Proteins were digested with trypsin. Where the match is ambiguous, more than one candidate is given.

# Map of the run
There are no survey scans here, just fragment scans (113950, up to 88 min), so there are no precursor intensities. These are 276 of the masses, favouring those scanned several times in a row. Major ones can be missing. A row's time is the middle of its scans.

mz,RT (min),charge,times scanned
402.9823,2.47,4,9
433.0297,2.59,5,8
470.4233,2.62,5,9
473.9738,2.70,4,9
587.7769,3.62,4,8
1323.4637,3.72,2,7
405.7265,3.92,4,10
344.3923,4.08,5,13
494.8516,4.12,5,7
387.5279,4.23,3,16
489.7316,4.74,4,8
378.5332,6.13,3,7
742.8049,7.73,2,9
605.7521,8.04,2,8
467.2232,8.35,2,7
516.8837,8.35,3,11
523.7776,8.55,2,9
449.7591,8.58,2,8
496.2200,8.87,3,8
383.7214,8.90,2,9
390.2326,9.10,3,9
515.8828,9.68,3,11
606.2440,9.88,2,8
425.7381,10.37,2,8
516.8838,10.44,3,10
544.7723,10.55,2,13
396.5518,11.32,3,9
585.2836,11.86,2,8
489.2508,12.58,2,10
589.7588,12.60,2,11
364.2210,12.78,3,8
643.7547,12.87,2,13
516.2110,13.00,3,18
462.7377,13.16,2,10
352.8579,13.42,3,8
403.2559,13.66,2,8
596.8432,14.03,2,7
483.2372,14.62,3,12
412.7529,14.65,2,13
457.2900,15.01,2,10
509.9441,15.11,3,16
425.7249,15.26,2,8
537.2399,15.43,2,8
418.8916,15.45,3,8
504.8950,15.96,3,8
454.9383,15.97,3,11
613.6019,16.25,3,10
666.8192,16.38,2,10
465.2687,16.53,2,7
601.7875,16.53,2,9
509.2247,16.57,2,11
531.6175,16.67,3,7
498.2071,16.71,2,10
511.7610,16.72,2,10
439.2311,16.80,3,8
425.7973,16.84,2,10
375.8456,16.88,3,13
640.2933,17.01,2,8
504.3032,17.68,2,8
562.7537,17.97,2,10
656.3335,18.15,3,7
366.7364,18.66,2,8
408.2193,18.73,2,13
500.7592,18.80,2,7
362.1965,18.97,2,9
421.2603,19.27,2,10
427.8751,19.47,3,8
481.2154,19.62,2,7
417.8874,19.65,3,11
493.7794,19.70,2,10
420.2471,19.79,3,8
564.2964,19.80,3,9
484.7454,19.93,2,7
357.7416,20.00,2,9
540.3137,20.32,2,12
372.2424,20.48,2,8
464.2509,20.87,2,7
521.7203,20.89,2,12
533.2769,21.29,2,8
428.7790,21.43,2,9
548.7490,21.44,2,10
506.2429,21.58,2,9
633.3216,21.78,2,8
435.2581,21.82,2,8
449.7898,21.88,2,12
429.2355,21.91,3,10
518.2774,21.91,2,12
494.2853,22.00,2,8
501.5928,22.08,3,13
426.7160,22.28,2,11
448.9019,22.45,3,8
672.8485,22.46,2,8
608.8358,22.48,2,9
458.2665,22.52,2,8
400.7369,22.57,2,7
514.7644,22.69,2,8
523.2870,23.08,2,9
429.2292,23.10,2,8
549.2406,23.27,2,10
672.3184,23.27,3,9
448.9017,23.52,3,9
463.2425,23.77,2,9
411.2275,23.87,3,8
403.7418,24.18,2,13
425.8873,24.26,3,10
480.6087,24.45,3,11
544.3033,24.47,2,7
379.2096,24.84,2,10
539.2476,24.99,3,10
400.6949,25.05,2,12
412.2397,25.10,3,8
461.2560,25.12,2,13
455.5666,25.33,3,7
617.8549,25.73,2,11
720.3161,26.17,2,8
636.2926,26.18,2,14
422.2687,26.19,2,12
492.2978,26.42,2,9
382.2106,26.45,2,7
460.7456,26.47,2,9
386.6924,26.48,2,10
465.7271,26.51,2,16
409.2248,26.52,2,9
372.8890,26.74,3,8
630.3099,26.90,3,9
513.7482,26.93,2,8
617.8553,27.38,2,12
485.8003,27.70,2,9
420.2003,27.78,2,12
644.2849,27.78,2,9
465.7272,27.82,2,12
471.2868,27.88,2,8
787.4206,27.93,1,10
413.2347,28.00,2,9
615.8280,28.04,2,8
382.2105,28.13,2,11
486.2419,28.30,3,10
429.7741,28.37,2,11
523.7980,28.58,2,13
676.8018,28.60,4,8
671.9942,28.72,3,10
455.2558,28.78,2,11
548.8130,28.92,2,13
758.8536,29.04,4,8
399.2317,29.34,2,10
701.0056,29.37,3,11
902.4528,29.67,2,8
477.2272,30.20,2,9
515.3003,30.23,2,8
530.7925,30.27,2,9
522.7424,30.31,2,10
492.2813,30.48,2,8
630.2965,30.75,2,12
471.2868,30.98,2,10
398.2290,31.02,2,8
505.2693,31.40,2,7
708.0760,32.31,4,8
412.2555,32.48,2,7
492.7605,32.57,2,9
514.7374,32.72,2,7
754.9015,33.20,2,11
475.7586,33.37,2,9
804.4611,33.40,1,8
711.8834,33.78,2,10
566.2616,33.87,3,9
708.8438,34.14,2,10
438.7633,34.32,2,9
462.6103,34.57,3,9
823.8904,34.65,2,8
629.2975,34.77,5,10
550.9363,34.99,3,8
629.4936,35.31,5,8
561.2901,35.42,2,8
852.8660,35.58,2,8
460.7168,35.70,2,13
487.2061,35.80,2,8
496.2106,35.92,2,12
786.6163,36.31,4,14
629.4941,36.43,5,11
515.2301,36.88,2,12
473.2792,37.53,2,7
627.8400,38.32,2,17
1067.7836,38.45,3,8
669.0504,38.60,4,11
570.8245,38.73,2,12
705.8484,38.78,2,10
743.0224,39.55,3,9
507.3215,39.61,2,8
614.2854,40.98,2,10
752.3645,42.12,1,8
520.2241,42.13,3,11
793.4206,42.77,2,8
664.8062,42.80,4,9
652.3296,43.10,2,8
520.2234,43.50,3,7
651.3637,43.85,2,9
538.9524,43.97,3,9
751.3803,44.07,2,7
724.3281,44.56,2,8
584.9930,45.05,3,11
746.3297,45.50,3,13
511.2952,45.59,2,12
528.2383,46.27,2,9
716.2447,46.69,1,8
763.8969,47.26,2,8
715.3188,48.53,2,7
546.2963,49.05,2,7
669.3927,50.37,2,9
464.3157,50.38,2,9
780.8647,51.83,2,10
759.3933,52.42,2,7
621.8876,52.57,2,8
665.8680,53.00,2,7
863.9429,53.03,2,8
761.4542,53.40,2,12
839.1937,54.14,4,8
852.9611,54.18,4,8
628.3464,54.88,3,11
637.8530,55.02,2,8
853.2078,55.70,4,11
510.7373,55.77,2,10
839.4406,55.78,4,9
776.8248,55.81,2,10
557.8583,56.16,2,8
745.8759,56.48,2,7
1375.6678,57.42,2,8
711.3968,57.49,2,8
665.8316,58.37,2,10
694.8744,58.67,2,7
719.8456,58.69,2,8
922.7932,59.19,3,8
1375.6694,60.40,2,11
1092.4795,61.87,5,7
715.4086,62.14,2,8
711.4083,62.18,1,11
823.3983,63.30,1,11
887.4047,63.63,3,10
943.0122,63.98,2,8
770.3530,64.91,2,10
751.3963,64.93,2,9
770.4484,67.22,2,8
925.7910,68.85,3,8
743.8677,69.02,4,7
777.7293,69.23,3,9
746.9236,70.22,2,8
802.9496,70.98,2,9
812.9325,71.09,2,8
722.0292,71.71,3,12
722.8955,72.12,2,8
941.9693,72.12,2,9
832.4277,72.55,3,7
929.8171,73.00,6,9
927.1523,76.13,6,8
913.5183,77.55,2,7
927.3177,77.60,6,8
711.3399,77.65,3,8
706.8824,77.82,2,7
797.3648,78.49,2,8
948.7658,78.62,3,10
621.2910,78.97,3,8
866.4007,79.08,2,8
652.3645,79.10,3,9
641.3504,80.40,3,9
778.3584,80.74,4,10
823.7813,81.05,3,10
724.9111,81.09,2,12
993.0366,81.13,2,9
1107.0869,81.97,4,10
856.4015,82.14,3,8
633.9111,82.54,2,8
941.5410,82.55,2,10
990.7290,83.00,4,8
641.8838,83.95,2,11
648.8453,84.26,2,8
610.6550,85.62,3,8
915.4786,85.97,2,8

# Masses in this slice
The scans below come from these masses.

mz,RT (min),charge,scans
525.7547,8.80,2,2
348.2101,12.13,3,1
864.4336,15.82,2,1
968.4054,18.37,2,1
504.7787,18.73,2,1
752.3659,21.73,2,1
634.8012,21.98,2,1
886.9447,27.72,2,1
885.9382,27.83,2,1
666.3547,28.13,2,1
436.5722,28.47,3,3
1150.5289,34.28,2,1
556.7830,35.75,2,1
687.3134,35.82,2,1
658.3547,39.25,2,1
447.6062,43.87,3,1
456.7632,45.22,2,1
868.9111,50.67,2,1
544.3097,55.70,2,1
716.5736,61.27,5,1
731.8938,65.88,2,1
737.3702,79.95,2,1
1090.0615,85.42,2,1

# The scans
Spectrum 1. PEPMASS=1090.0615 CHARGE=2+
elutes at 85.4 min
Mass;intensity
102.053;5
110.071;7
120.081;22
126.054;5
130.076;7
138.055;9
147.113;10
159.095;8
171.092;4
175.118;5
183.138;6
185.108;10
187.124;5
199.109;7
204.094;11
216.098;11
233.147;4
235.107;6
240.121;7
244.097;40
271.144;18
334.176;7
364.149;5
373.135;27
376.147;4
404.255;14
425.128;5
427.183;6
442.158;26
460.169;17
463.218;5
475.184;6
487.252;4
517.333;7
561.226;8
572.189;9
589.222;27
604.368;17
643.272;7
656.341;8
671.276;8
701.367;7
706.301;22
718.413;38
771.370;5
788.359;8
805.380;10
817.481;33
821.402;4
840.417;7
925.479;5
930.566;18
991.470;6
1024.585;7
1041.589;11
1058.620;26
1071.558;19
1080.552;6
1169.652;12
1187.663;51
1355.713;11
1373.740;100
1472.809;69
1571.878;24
Identified fragments:
- y1, 147.113
- y4, 404.255
- y5, 517.333
- y6, 604.368
- y7, 718.413
- y8, 817.481
- y9, 930.566
- y10, 1058.620
- y11, 1187.663
- y12, 1373.740
- y13, 1472.809
- y14, 1571.878
- b2, 244.097
- b3, 373.135
- b4, 460.169
- b6, 706.301
- b7, 805.380
- b8, 991.470
- y10-NH3, 1041.589
- y11-H2O, 1169.652
- y12-H2O, 1355.713
- b4-H2O, 442.158
- b5-H2O, 589.222
- b7-NH3, 788.359
- a2, 216.098
- parent-H2O++, 1080.552
- internal SF, 235.107
- internal SFV, 334.176
- internal ESF, 364.149
- internal ESFV, 463.218
- imm F, 120.081
Rank 1: NEESFVVWEQIVNSLGSLK as its M+1 isotope
Confidence: 99%

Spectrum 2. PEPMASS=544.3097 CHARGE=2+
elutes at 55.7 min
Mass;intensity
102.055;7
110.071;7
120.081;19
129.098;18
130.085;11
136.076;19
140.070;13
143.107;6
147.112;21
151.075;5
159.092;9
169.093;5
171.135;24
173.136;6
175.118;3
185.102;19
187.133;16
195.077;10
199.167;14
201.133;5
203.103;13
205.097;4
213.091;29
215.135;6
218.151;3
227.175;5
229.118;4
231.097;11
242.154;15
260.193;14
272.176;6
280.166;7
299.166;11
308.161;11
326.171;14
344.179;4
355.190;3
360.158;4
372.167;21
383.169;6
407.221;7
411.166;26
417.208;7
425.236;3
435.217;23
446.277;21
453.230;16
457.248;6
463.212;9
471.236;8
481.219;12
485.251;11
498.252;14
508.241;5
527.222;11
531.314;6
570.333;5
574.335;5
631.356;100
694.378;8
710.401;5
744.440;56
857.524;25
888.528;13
Identified fragments:
- y1, 147.112
- y2, 260.193
- y3, 446.277
- y4, 574.335
- y5, 631.356
- y6, 744.440
- y7, 857.524
- b2, 231.097
- b3, 344.179
- y1-NH3, 130.085
- b2-H2O, 213.091
- b3-H2O, 326.171
- a1, 102.055
- a2, 203.103
- internal LL, 227.175
- internal GQW, 372.167
- internal LGQW, 485.251
- imm W, 159.092
Rank 1: ETLLGQWLK
Confidence: 99%

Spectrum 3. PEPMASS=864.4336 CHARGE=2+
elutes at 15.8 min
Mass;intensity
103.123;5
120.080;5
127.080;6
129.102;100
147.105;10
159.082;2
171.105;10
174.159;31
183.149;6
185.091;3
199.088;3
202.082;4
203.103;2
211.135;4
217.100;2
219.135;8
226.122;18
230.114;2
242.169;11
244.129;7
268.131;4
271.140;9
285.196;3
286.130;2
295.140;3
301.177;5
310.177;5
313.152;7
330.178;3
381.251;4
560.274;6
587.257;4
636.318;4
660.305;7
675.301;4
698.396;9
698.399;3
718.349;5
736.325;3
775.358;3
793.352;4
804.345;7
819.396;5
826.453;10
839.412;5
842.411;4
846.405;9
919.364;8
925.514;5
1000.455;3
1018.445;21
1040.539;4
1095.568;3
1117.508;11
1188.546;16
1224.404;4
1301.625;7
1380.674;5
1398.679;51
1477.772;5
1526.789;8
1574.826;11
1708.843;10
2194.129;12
Identified fragments:
- y2, 310.177
- y4, 560.274
- y5, 675.301
- y6, 804.345
- y7, 919.364
- y8, 1018.445
- y9, 1117.508
- y10, 1188.546
- y11, 1301.625
- y12, 1398.679
- y13, 1526.789
- b2, 202.082
- b3, 330.178
- y1-H2O, 129.102
- y12-H2O, 1380.674
- b3-NH3, 313.152
- internal PIAV, 381.251
Rank 1: SNKPIAVVDEDSYYK
Confidence: 90%

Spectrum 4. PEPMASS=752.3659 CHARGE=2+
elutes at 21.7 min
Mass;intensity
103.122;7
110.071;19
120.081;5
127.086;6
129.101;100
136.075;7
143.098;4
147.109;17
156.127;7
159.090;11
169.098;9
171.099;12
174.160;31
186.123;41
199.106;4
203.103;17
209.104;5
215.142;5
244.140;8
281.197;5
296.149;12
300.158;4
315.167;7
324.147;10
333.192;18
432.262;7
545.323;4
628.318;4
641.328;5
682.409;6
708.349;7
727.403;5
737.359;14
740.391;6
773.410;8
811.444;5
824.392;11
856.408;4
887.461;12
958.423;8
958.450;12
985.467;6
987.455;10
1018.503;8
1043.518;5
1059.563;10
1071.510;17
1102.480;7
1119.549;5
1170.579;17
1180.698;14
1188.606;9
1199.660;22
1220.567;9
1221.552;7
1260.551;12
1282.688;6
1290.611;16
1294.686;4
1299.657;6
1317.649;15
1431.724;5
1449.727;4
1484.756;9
Identified fragments:
- y5, 641.328
- y6, 740.391
- y7, 887.461
- y8, 1018.503
- y9, 1119.549
- y11, 1290.611
- y1-H2O, 129.101
- a2, 186.123
- imm H, 110.071
- imm F, 120.081
Rank 1: NVGNTMFVDEHLK
Confidence: 95%

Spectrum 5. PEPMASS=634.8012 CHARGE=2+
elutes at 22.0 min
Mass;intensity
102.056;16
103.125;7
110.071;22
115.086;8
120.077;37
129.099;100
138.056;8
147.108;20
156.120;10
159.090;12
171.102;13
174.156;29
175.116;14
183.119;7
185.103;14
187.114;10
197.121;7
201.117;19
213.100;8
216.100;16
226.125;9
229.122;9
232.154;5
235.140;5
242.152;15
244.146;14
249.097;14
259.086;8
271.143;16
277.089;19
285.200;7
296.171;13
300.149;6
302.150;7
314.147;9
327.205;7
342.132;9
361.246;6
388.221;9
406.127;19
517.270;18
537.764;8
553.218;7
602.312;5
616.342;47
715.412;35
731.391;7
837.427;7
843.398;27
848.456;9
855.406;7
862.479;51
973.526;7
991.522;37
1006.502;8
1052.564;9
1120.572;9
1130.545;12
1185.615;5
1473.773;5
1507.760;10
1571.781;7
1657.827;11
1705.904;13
Identified fragments:
- y1, 175.116
- y4, 517.270
- y5, 616.342
- y6, 715.412
- y7, 862.479
- y8, 991.522
- y9, 1120.572
- b2, 277.089
- b3, 406.127
- y8-H2O, 973.526
- b3-CH4SO, 342.132
- imm E, 102.056
Rank 1: M(+15.99)EEFVVENVR as its M+1 isotope
Confidence: 99%

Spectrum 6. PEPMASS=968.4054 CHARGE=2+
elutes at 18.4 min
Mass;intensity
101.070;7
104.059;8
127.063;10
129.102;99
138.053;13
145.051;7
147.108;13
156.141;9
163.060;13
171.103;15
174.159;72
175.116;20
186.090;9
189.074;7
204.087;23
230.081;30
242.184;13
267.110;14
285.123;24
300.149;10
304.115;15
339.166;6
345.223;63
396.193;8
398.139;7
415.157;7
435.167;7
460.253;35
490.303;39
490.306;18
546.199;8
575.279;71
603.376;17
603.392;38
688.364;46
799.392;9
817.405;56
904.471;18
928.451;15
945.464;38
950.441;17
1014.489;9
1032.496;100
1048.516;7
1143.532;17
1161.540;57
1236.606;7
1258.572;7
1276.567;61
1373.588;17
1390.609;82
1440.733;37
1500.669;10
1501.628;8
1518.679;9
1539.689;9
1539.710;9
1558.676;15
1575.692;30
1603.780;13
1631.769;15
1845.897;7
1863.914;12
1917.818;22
Identified fragments:
- y3, 345.223
- y4, 460.253
- y5, 575.279
- y6, 688.364
- y7, 817.405
- y8, 945.464
- y9, 1032.496
- y10, 1161.540
- y11, 1276.567
- y12, 1390.609
- y13, 1518.679
- y14, 1575.692
- b3, 230.081
- b6, 546.199
- y7-H2O, 799.392
- y9-H2O, 1014.489
- y10-H2O, 1143.532
- y12-NH3, 1373.588
- y13-H2O, 1500.669
- y14-NH3, 1558.676
- internal GQND, 415.157
- imm Q, 101.070
Rank 1: GDGMGQNDESQEIDDGLR
Confidence: 99%

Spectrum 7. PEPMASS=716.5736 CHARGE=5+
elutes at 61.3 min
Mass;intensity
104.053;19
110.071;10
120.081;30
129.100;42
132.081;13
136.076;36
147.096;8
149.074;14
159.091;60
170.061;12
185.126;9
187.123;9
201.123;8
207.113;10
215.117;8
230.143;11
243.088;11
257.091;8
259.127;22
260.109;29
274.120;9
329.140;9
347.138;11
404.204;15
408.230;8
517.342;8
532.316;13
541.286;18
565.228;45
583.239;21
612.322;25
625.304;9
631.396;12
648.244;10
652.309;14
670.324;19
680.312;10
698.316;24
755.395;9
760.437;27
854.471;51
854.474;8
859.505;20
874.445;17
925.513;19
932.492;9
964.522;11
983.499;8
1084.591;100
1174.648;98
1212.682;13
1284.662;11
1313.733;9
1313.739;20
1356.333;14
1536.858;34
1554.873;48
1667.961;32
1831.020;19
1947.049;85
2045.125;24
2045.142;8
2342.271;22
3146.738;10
Identified fragments:
- y5, 541.286
- y6, 612.322
- y8, 874.445
- y10, 1084.591
- y11, 1212.682
- y12, 1313.733
- y14, 1554.873
- y15, 1667.961
- y16, 1831.020
- y18, 2045.125
- y21, 2342.271
- b2, 274.120
- y2-NH3, 215.117
- y14-H2O, 1536.858
- y17-H2O++, 964.522
- imm H, 110.071
- imm F, 120.081
- imm Y, 136.076
- imm W, 159.091
Rank 1: WSFEDVEVKDPSLVDYIQITKPIYVAHTAGR as its M+2 isotope
Confidence: 90%

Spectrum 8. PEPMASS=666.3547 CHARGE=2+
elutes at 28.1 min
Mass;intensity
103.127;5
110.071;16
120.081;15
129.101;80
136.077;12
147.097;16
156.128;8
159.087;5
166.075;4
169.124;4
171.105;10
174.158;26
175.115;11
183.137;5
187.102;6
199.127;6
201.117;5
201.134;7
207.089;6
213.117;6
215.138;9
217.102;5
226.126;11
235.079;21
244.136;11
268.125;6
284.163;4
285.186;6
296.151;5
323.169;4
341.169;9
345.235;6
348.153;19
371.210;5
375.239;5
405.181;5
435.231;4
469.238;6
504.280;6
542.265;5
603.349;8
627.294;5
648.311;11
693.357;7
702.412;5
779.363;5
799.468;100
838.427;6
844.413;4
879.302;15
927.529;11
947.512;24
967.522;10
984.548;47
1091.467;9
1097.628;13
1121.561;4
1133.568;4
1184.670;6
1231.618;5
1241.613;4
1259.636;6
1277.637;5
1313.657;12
Identified fragments:
- y3, 375.239
- y4, 504.280
- y5, 603.349
- y6, 702.412
- y7, 799.468
- y8, 927.529
- y9, 984.548
- y10, 1097.628
- y11, 1184.670
- b2, 235.079
- b3, 348.153
- b4, 405.181
- y9-NH3, 967.522
- b3-CH4SO, 284.163
- b5-CH4SO, 469.238
Rank 1: M(+15.99)SLGQPVVESLR
Confidence: 99%

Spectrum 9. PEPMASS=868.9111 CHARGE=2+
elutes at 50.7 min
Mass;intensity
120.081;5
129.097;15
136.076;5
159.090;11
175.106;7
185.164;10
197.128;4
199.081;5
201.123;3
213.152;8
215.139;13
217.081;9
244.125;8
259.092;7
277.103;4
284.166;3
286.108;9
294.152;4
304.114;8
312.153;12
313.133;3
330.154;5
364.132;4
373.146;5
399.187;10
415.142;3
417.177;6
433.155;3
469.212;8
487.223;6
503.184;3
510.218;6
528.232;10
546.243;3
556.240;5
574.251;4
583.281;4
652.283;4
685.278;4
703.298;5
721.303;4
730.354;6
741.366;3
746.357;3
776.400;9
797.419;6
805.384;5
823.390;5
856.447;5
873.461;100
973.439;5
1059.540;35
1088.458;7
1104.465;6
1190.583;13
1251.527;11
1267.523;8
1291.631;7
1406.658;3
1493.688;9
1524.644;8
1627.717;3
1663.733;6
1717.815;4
Identified fragments:
- y8, 873.461
- y9, 1059.540
- y10, 1190.583
- y11, 1291.631
- y12, 1406.658
- y13, 1493.688
- b5, 546.243
- b3-H2O, 312.153
- b5-H2O, 528.232
- a2, 215.139
- internal IS, 201.123
- internal DT, 217.081
- internal SDT, 304.114
- imm W, 159.090
Rank 1: EISDTMWPGQAMTLR as its M+1 isotope
Confidence: 99%

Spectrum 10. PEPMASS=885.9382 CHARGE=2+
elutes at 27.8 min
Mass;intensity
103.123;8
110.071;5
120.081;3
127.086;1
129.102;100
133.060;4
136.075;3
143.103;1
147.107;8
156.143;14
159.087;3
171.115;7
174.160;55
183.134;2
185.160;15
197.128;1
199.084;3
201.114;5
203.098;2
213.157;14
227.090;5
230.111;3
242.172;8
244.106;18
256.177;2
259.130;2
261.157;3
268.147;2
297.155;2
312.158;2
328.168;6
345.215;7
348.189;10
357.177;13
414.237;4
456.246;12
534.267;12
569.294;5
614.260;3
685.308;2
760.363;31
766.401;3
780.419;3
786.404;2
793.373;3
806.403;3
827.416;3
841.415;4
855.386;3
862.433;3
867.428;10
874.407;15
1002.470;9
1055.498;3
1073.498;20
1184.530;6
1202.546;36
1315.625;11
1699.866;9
Identified fragments:
- y2, 261.157
- y3, 348.189
- y4, 534.267
- y6, 760.363
- y7, 874.407
- y8, 1002.470
- y9, 1073.498
- y10, 1202.546
- y11, 1315.625
- b4, 456.246
- y1-H2O, 129.102
- y9-H2O, 1055.498
- y10-H2O, 1184.530
- internal LDQ, 357.177
- internal PEWSN, 614.260
Rank 1: VLDQIEAQNPEWSNK
Confidence: 99%

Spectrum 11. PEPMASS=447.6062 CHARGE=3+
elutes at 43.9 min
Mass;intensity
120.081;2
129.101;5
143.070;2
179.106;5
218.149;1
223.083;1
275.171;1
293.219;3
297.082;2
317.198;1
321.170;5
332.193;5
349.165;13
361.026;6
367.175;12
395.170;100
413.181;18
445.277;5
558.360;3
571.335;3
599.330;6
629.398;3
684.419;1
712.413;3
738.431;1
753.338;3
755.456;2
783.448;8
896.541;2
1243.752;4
Identified fragments:
- y2, 218.149
- y3, 275.171
- y4, 332.193
- y5, 445.277
- y6, 558.360
- y7, 629.398
- y12, 1243.752
- b5, 599.330
- b6, 712.413
- b7, 783.448
- b8, 896.541
- y1-H2O, 129.101
- a5, 571.335
- a6, 684.419
- a7, 755.456
- imm F, 120.081
Rank 1: PTRPFLAILGGAK
Confidence: 99%

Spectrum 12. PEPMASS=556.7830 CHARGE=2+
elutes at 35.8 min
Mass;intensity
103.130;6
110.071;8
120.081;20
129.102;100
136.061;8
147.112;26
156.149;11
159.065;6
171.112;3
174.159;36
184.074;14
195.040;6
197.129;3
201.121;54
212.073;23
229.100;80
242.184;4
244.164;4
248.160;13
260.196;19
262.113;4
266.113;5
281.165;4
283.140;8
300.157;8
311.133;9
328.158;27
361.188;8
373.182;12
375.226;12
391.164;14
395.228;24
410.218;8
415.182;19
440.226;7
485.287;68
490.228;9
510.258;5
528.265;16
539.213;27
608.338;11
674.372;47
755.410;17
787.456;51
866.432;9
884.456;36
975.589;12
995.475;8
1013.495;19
Identified fragments:
- y1, 147.112
- y2, 248.160
- y3, 395.228
- y5, 608.338
- y6, 755.410
- y7, 884.456
- y8, 1013.495
- y1-H2O, 129.102
- y7-H2O, 866.432
- y8-H2O, 995.475
- a2, 201.121
- internal FNV, 361.188
- internal EFN, 391.164
- internal EFNV, 490.228
- imm F, 120.081
Rank 1: VEEFNVFTK
Confidence: 99%

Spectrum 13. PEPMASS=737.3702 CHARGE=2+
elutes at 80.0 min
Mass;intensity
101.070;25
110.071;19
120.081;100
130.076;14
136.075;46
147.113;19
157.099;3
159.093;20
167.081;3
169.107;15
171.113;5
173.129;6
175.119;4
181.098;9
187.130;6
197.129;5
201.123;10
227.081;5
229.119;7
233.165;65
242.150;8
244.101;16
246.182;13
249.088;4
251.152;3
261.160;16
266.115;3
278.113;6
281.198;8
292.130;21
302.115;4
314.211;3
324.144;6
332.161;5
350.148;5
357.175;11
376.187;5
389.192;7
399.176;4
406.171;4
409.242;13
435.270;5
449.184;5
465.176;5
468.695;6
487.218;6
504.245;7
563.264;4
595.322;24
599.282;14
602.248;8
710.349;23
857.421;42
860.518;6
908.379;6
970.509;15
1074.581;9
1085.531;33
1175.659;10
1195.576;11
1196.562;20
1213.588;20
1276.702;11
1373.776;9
Identified fragments:
- y1, 147.113
- y2, 246.182
- y3, 409.242
- y4, 595.322
- y5, 710.349
- y6, 857.421
- y7, 970.509
- y8, 1085.531
- y9, 1213.588
- b2, 261.160
- b4, 504.245
- y9-H2O, 1195.576
- y9-NH3, 1196.562
- b4-NH3, 487.218
- a2, 233.165
- internal DI-CO, 201.123
- internal DI, 229.119
- internal LQ, 242.150
- internal DW, 302.115
- internal WY, 350.148
- internal LQD, 357.175
- internal DIF, 376.187
- internal FDW, 449.184
- internal DWY, 465.176
- imm Q, 101.070
- imm F, 120.081
- imm Y, 136.075
- imm W, 159.093
Rank 1: FLQDIFDWYVK
Confidence: 90%

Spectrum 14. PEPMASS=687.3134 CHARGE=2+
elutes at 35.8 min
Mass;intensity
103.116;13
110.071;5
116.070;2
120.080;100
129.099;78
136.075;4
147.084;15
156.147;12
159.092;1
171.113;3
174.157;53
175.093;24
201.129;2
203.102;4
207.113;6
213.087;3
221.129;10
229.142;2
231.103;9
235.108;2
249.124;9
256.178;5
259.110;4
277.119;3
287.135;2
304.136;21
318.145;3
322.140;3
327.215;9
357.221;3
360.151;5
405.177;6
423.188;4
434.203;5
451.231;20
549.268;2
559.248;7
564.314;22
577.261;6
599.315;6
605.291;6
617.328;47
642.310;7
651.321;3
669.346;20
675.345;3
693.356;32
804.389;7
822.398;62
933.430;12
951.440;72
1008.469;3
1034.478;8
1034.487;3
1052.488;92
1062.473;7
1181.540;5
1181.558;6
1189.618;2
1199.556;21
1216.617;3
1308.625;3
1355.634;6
Identified fragments:
- y3, 451.231
- y4, 564.314
- y5, 693.356
- y6, 822.398
- y7, 951.440
- y8, 1052.488
- y9, 1199.556
- b3, 322.140
- b4, 423.188
- y2-NH3, 287.135
- y3-NH3, 434.203
- y5-H2O, 675.345
- y6-H2O, 804.389
- y7-H2O, 933.430
- y8-H2O, 1034.478
- y9-H2O, 1181.540
- b4-H2O, 405.177
- internal SF-CO, 207.113
- internal FT-CO, 221.129
- internal SF, 235.108
- internal FT, 249.124
- internal FE-H2O, 259.110
- internal FE, 277.119
- imm F, 120.080
Rank 1: SSFTEEEIFER
Confidence: 99%

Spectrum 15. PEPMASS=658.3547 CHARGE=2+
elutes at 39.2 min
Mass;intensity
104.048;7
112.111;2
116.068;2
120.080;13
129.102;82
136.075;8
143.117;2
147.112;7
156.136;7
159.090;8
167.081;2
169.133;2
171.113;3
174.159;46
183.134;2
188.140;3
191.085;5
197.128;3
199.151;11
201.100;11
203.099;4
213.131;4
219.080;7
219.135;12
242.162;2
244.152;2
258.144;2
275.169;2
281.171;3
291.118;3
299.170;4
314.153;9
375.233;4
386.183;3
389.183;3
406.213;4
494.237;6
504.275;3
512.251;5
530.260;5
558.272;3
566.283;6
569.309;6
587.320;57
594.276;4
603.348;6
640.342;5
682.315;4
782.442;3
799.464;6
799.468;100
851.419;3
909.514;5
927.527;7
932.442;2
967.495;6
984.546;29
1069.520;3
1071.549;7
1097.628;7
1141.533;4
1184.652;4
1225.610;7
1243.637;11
Compared with scan 8, this peptide measures about 16.00 Da lighter. Recurring here: that scan's y3, y4, y5, y7, y8, y9, y10 and y11. Moved by the same mass: that scan's b2 to 219.080, b4 to 389.183.
Identified fragments:
- y3, 375.233
- y4, 504.275
- y5, 603.348
- y7, 799.468
- y8, 927.527
- y9, 984.546
- y10, 1097.628
- y11, 1184.652
- b2, 219.080
- b4, 389.183
- y7-NH3, 782.442
- y8-H2O, 909.514
- b3-H2O, 314.153
- a2, 191.085
- internal SLG, 258.144
- internal LGQ, 299.170
Rank 1: MSLGQPVVESLR
Confidence: 99%

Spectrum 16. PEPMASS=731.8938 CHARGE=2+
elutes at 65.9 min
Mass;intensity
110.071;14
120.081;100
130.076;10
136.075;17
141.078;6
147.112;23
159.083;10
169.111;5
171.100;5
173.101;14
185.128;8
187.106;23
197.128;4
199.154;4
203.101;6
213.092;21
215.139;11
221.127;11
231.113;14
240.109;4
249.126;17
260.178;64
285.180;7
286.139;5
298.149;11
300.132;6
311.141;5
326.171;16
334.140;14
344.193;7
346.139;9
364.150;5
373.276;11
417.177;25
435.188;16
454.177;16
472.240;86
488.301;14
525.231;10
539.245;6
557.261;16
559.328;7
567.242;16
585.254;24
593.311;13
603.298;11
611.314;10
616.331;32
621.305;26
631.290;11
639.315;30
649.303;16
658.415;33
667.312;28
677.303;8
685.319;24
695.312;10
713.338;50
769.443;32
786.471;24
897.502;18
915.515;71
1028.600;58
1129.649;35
Identified fragments:
- y1, 147.112
- y3, 373.276
- y4, 488.301
- y6, 658.415
- y7, 786.471
- y8, 915.515
- y9, 1028.600
- y10, 1129.649
- b3, 334.140
- b4, 435.188
- y7-NH3, 769.443
- y8-H2O, 897.502
- b4-H2O, 417.177
- internal GLD, 286.139
- internal DFT-H2O, 346.139
- internal DFT, 364.150
- internal TLEQ, 472.240
- imm F, 120.081
Rank 1: ADFTLEQGLDLLK
Confidence: 99%

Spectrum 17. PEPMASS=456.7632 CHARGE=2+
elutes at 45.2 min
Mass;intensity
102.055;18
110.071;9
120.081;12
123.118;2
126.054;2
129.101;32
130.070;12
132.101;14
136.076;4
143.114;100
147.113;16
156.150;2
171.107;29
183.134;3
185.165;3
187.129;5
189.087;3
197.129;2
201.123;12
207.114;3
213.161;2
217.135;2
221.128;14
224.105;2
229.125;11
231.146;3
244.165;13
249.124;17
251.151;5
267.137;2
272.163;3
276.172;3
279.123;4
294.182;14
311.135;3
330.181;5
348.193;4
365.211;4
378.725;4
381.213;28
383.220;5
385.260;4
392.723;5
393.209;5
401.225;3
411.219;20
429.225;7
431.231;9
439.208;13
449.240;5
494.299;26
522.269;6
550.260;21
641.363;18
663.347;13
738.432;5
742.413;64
Identified fragments:
- y1, 147.113
- y2, 294.182
- y3, 381.213
- y4, 494.299
- y5, 641.363
- y6, 742.413
- b3, 272.163
- y1-H2O, 129.101
- y2-H2O, 276.172
- a3, 244.165
- internal VTF-H2O, 330.181
- internal VTF, 348.193
- internal TFLS, 449.240
- imm F, 120.081
Rank 1: AVTFLSFK
Confidence: 99%

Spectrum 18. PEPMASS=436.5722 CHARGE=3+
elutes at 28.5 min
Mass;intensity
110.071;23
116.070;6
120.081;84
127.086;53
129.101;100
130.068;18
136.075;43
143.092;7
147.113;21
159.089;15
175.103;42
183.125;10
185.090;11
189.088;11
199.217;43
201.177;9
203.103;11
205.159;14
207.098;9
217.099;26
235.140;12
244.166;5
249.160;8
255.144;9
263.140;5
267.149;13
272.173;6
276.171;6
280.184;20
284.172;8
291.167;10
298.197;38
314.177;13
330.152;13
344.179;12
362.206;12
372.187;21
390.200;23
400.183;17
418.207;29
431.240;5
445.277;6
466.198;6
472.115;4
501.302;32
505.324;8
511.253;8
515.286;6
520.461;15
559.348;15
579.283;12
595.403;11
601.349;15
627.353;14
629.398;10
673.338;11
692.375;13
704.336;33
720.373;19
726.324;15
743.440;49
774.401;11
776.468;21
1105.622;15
Identified fragments:
- y1, 147.113
- y3, 291.167
- y5, 501.302
- y6, 629.398
- y7, 776.468
- y8++, 445.277
- y10, 1105.622
- y1-H2O, 129.101
- imm F, 120.081
Rank 1: AMSEIFKPISGK
Confidence: 99%

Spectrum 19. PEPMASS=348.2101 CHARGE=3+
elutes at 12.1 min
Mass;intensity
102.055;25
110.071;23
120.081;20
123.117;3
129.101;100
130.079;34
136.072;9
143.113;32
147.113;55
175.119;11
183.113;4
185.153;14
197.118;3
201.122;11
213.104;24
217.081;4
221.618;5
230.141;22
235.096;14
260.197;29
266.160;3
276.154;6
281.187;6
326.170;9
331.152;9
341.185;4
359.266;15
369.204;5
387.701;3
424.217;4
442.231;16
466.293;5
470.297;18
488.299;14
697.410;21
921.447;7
Identified fragments:
- y1, 147.113
- y2, 260.197
- y3, 359.266
- b4, 442.231
- b4++, 221.618
- y1-H2O, 129.101
- y4-H2O, 470.297
- b4-H2O, 424.217
- b4-NH3++, 213.104
- internal PDL, 326.170
- internal KPD, 341.185
- imm E, 102.055
Rank 1: TKPDLEVLK
Confidence: 95%

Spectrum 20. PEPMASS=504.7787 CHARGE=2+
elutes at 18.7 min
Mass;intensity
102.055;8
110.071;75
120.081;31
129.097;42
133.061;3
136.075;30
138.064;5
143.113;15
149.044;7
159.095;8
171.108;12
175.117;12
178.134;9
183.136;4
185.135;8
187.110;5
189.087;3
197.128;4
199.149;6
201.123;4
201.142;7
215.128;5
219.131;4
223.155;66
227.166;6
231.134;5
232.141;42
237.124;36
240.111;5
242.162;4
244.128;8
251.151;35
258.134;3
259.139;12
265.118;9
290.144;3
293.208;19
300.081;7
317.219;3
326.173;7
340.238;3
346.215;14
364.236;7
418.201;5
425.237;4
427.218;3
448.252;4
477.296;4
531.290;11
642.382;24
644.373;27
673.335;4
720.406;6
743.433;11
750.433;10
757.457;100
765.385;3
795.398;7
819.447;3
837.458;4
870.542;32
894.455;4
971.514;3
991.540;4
Identified fragments: no ion series assigned
Rank 1: unknown

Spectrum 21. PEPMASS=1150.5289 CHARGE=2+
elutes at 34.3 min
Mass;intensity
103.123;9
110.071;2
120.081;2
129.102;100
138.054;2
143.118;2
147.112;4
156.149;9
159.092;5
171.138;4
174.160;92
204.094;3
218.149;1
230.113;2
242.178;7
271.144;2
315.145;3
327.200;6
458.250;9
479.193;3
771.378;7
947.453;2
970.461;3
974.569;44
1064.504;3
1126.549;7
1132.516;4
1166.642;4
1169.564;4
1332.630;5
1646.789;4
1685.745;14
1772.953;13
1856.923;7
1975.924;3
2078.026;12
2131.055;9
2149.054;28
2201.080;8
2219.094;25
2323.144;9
Identified fragments: no ion series assigned
Rank 1: no confident match

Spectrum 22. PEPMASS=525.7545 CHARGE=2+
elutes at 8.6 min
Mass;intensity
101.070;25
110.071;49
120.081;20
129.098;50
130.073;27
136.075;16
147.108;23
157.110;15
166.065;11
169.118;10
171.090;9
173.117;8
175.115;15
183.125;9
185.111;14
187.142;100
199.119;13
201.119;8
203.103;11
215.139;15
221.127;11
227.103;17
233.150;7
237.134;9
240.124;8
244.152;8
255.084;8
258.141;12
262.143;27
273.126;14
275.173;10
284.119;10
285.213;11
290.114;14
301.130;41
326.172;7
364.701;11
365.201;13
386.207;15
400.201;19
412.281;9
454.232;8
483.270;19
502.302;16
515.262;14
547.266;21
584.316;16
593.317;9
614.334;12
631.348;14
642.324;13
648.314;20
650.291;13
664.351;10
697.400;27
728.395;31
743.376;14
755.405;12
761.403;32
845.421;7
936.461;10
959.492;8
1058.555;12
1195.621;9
Identified fragments:
- a2, 221.127
- imm F, 120.081
- imm Y, 136.075
Rank 1: TFVM(+15.99)SYSAK as its M+1 isotope
Confidence: 55%
Next best: something else (45%)

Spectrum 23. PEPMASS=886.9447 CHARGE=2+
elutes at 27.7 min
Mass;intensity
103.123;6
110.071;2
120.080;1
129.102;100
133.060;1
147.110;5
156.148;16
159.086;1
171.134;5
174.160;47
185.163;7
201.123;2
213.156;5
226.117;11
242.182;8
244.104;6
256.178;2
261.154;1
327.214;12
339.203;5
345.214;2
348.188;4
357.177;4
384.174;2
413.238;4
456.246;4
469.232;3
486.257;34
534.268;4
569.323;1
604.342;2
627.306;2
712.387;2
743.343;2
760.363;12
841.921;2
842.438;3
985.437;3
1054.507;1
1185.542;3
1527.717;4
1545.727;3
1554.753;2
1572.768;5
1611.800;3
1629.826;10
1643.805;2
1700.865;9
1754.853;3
Identified fragments:
- y2, 261.154
- y3, 348.188
- y4, 534.268
- y6, 760.363
- b4, 456.246
- y1-H2O, 129.102
- y6-NH3, 743.343
- y8-NH3, 985.437
- a2, 185.163
Rank 1: VLDQIEAQNPEWSNK as its M+2 isotope
Confidence: 90%

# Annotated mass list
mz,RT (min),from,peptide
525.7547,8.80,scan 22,TFVM(+15.99)SYSAK as its M+1 isotope (uncertain)
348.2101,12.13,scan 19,TKPDLEVLK
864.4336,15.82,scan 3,SNKPIAVVDEDSYYK
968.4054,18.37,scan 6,GDGMGQNDESQEIDDGLR
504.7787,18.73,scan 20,not assigned
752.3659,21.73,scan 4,NVGNTMFVDEHLK
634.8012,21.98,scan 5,M(+15.99)EEFVVENVR as its M+1 isotope
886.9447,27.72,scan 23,VLDQIEAQNPEWSNK as its M+2 isotope
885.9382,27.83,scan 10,VLDQIEAQNPEWSNK
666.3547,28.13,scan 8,M(+15.99)SLGQPVVESLR
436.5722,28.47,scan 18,AMSEIFKPISGK
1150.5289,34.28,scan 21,not assigned
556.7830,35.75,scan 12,VEEFNVFTK
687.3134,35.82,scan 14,SSFTEEEIFER
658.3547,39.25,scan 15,MSLGQPVVESLR
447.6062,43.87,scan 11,PTRPFLAILGGAK
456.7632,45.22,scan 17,AVTFLSFK
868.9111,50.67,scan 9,EISDTMWPGQAMTLR as its M+1 isotope
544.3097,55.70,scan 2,ETLLGQWLK
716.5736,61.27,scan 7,WSFEDVEVKDPSLVDYIQITKPIYVAHTAGR as its M+2 isotope
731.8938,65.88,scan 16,ADFTLEQGLDLLK
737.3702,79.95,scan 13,FLQDIFDWYVK
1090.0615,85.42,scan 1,NEESFVVWEQIVNSLGSLK as its M+1 isotope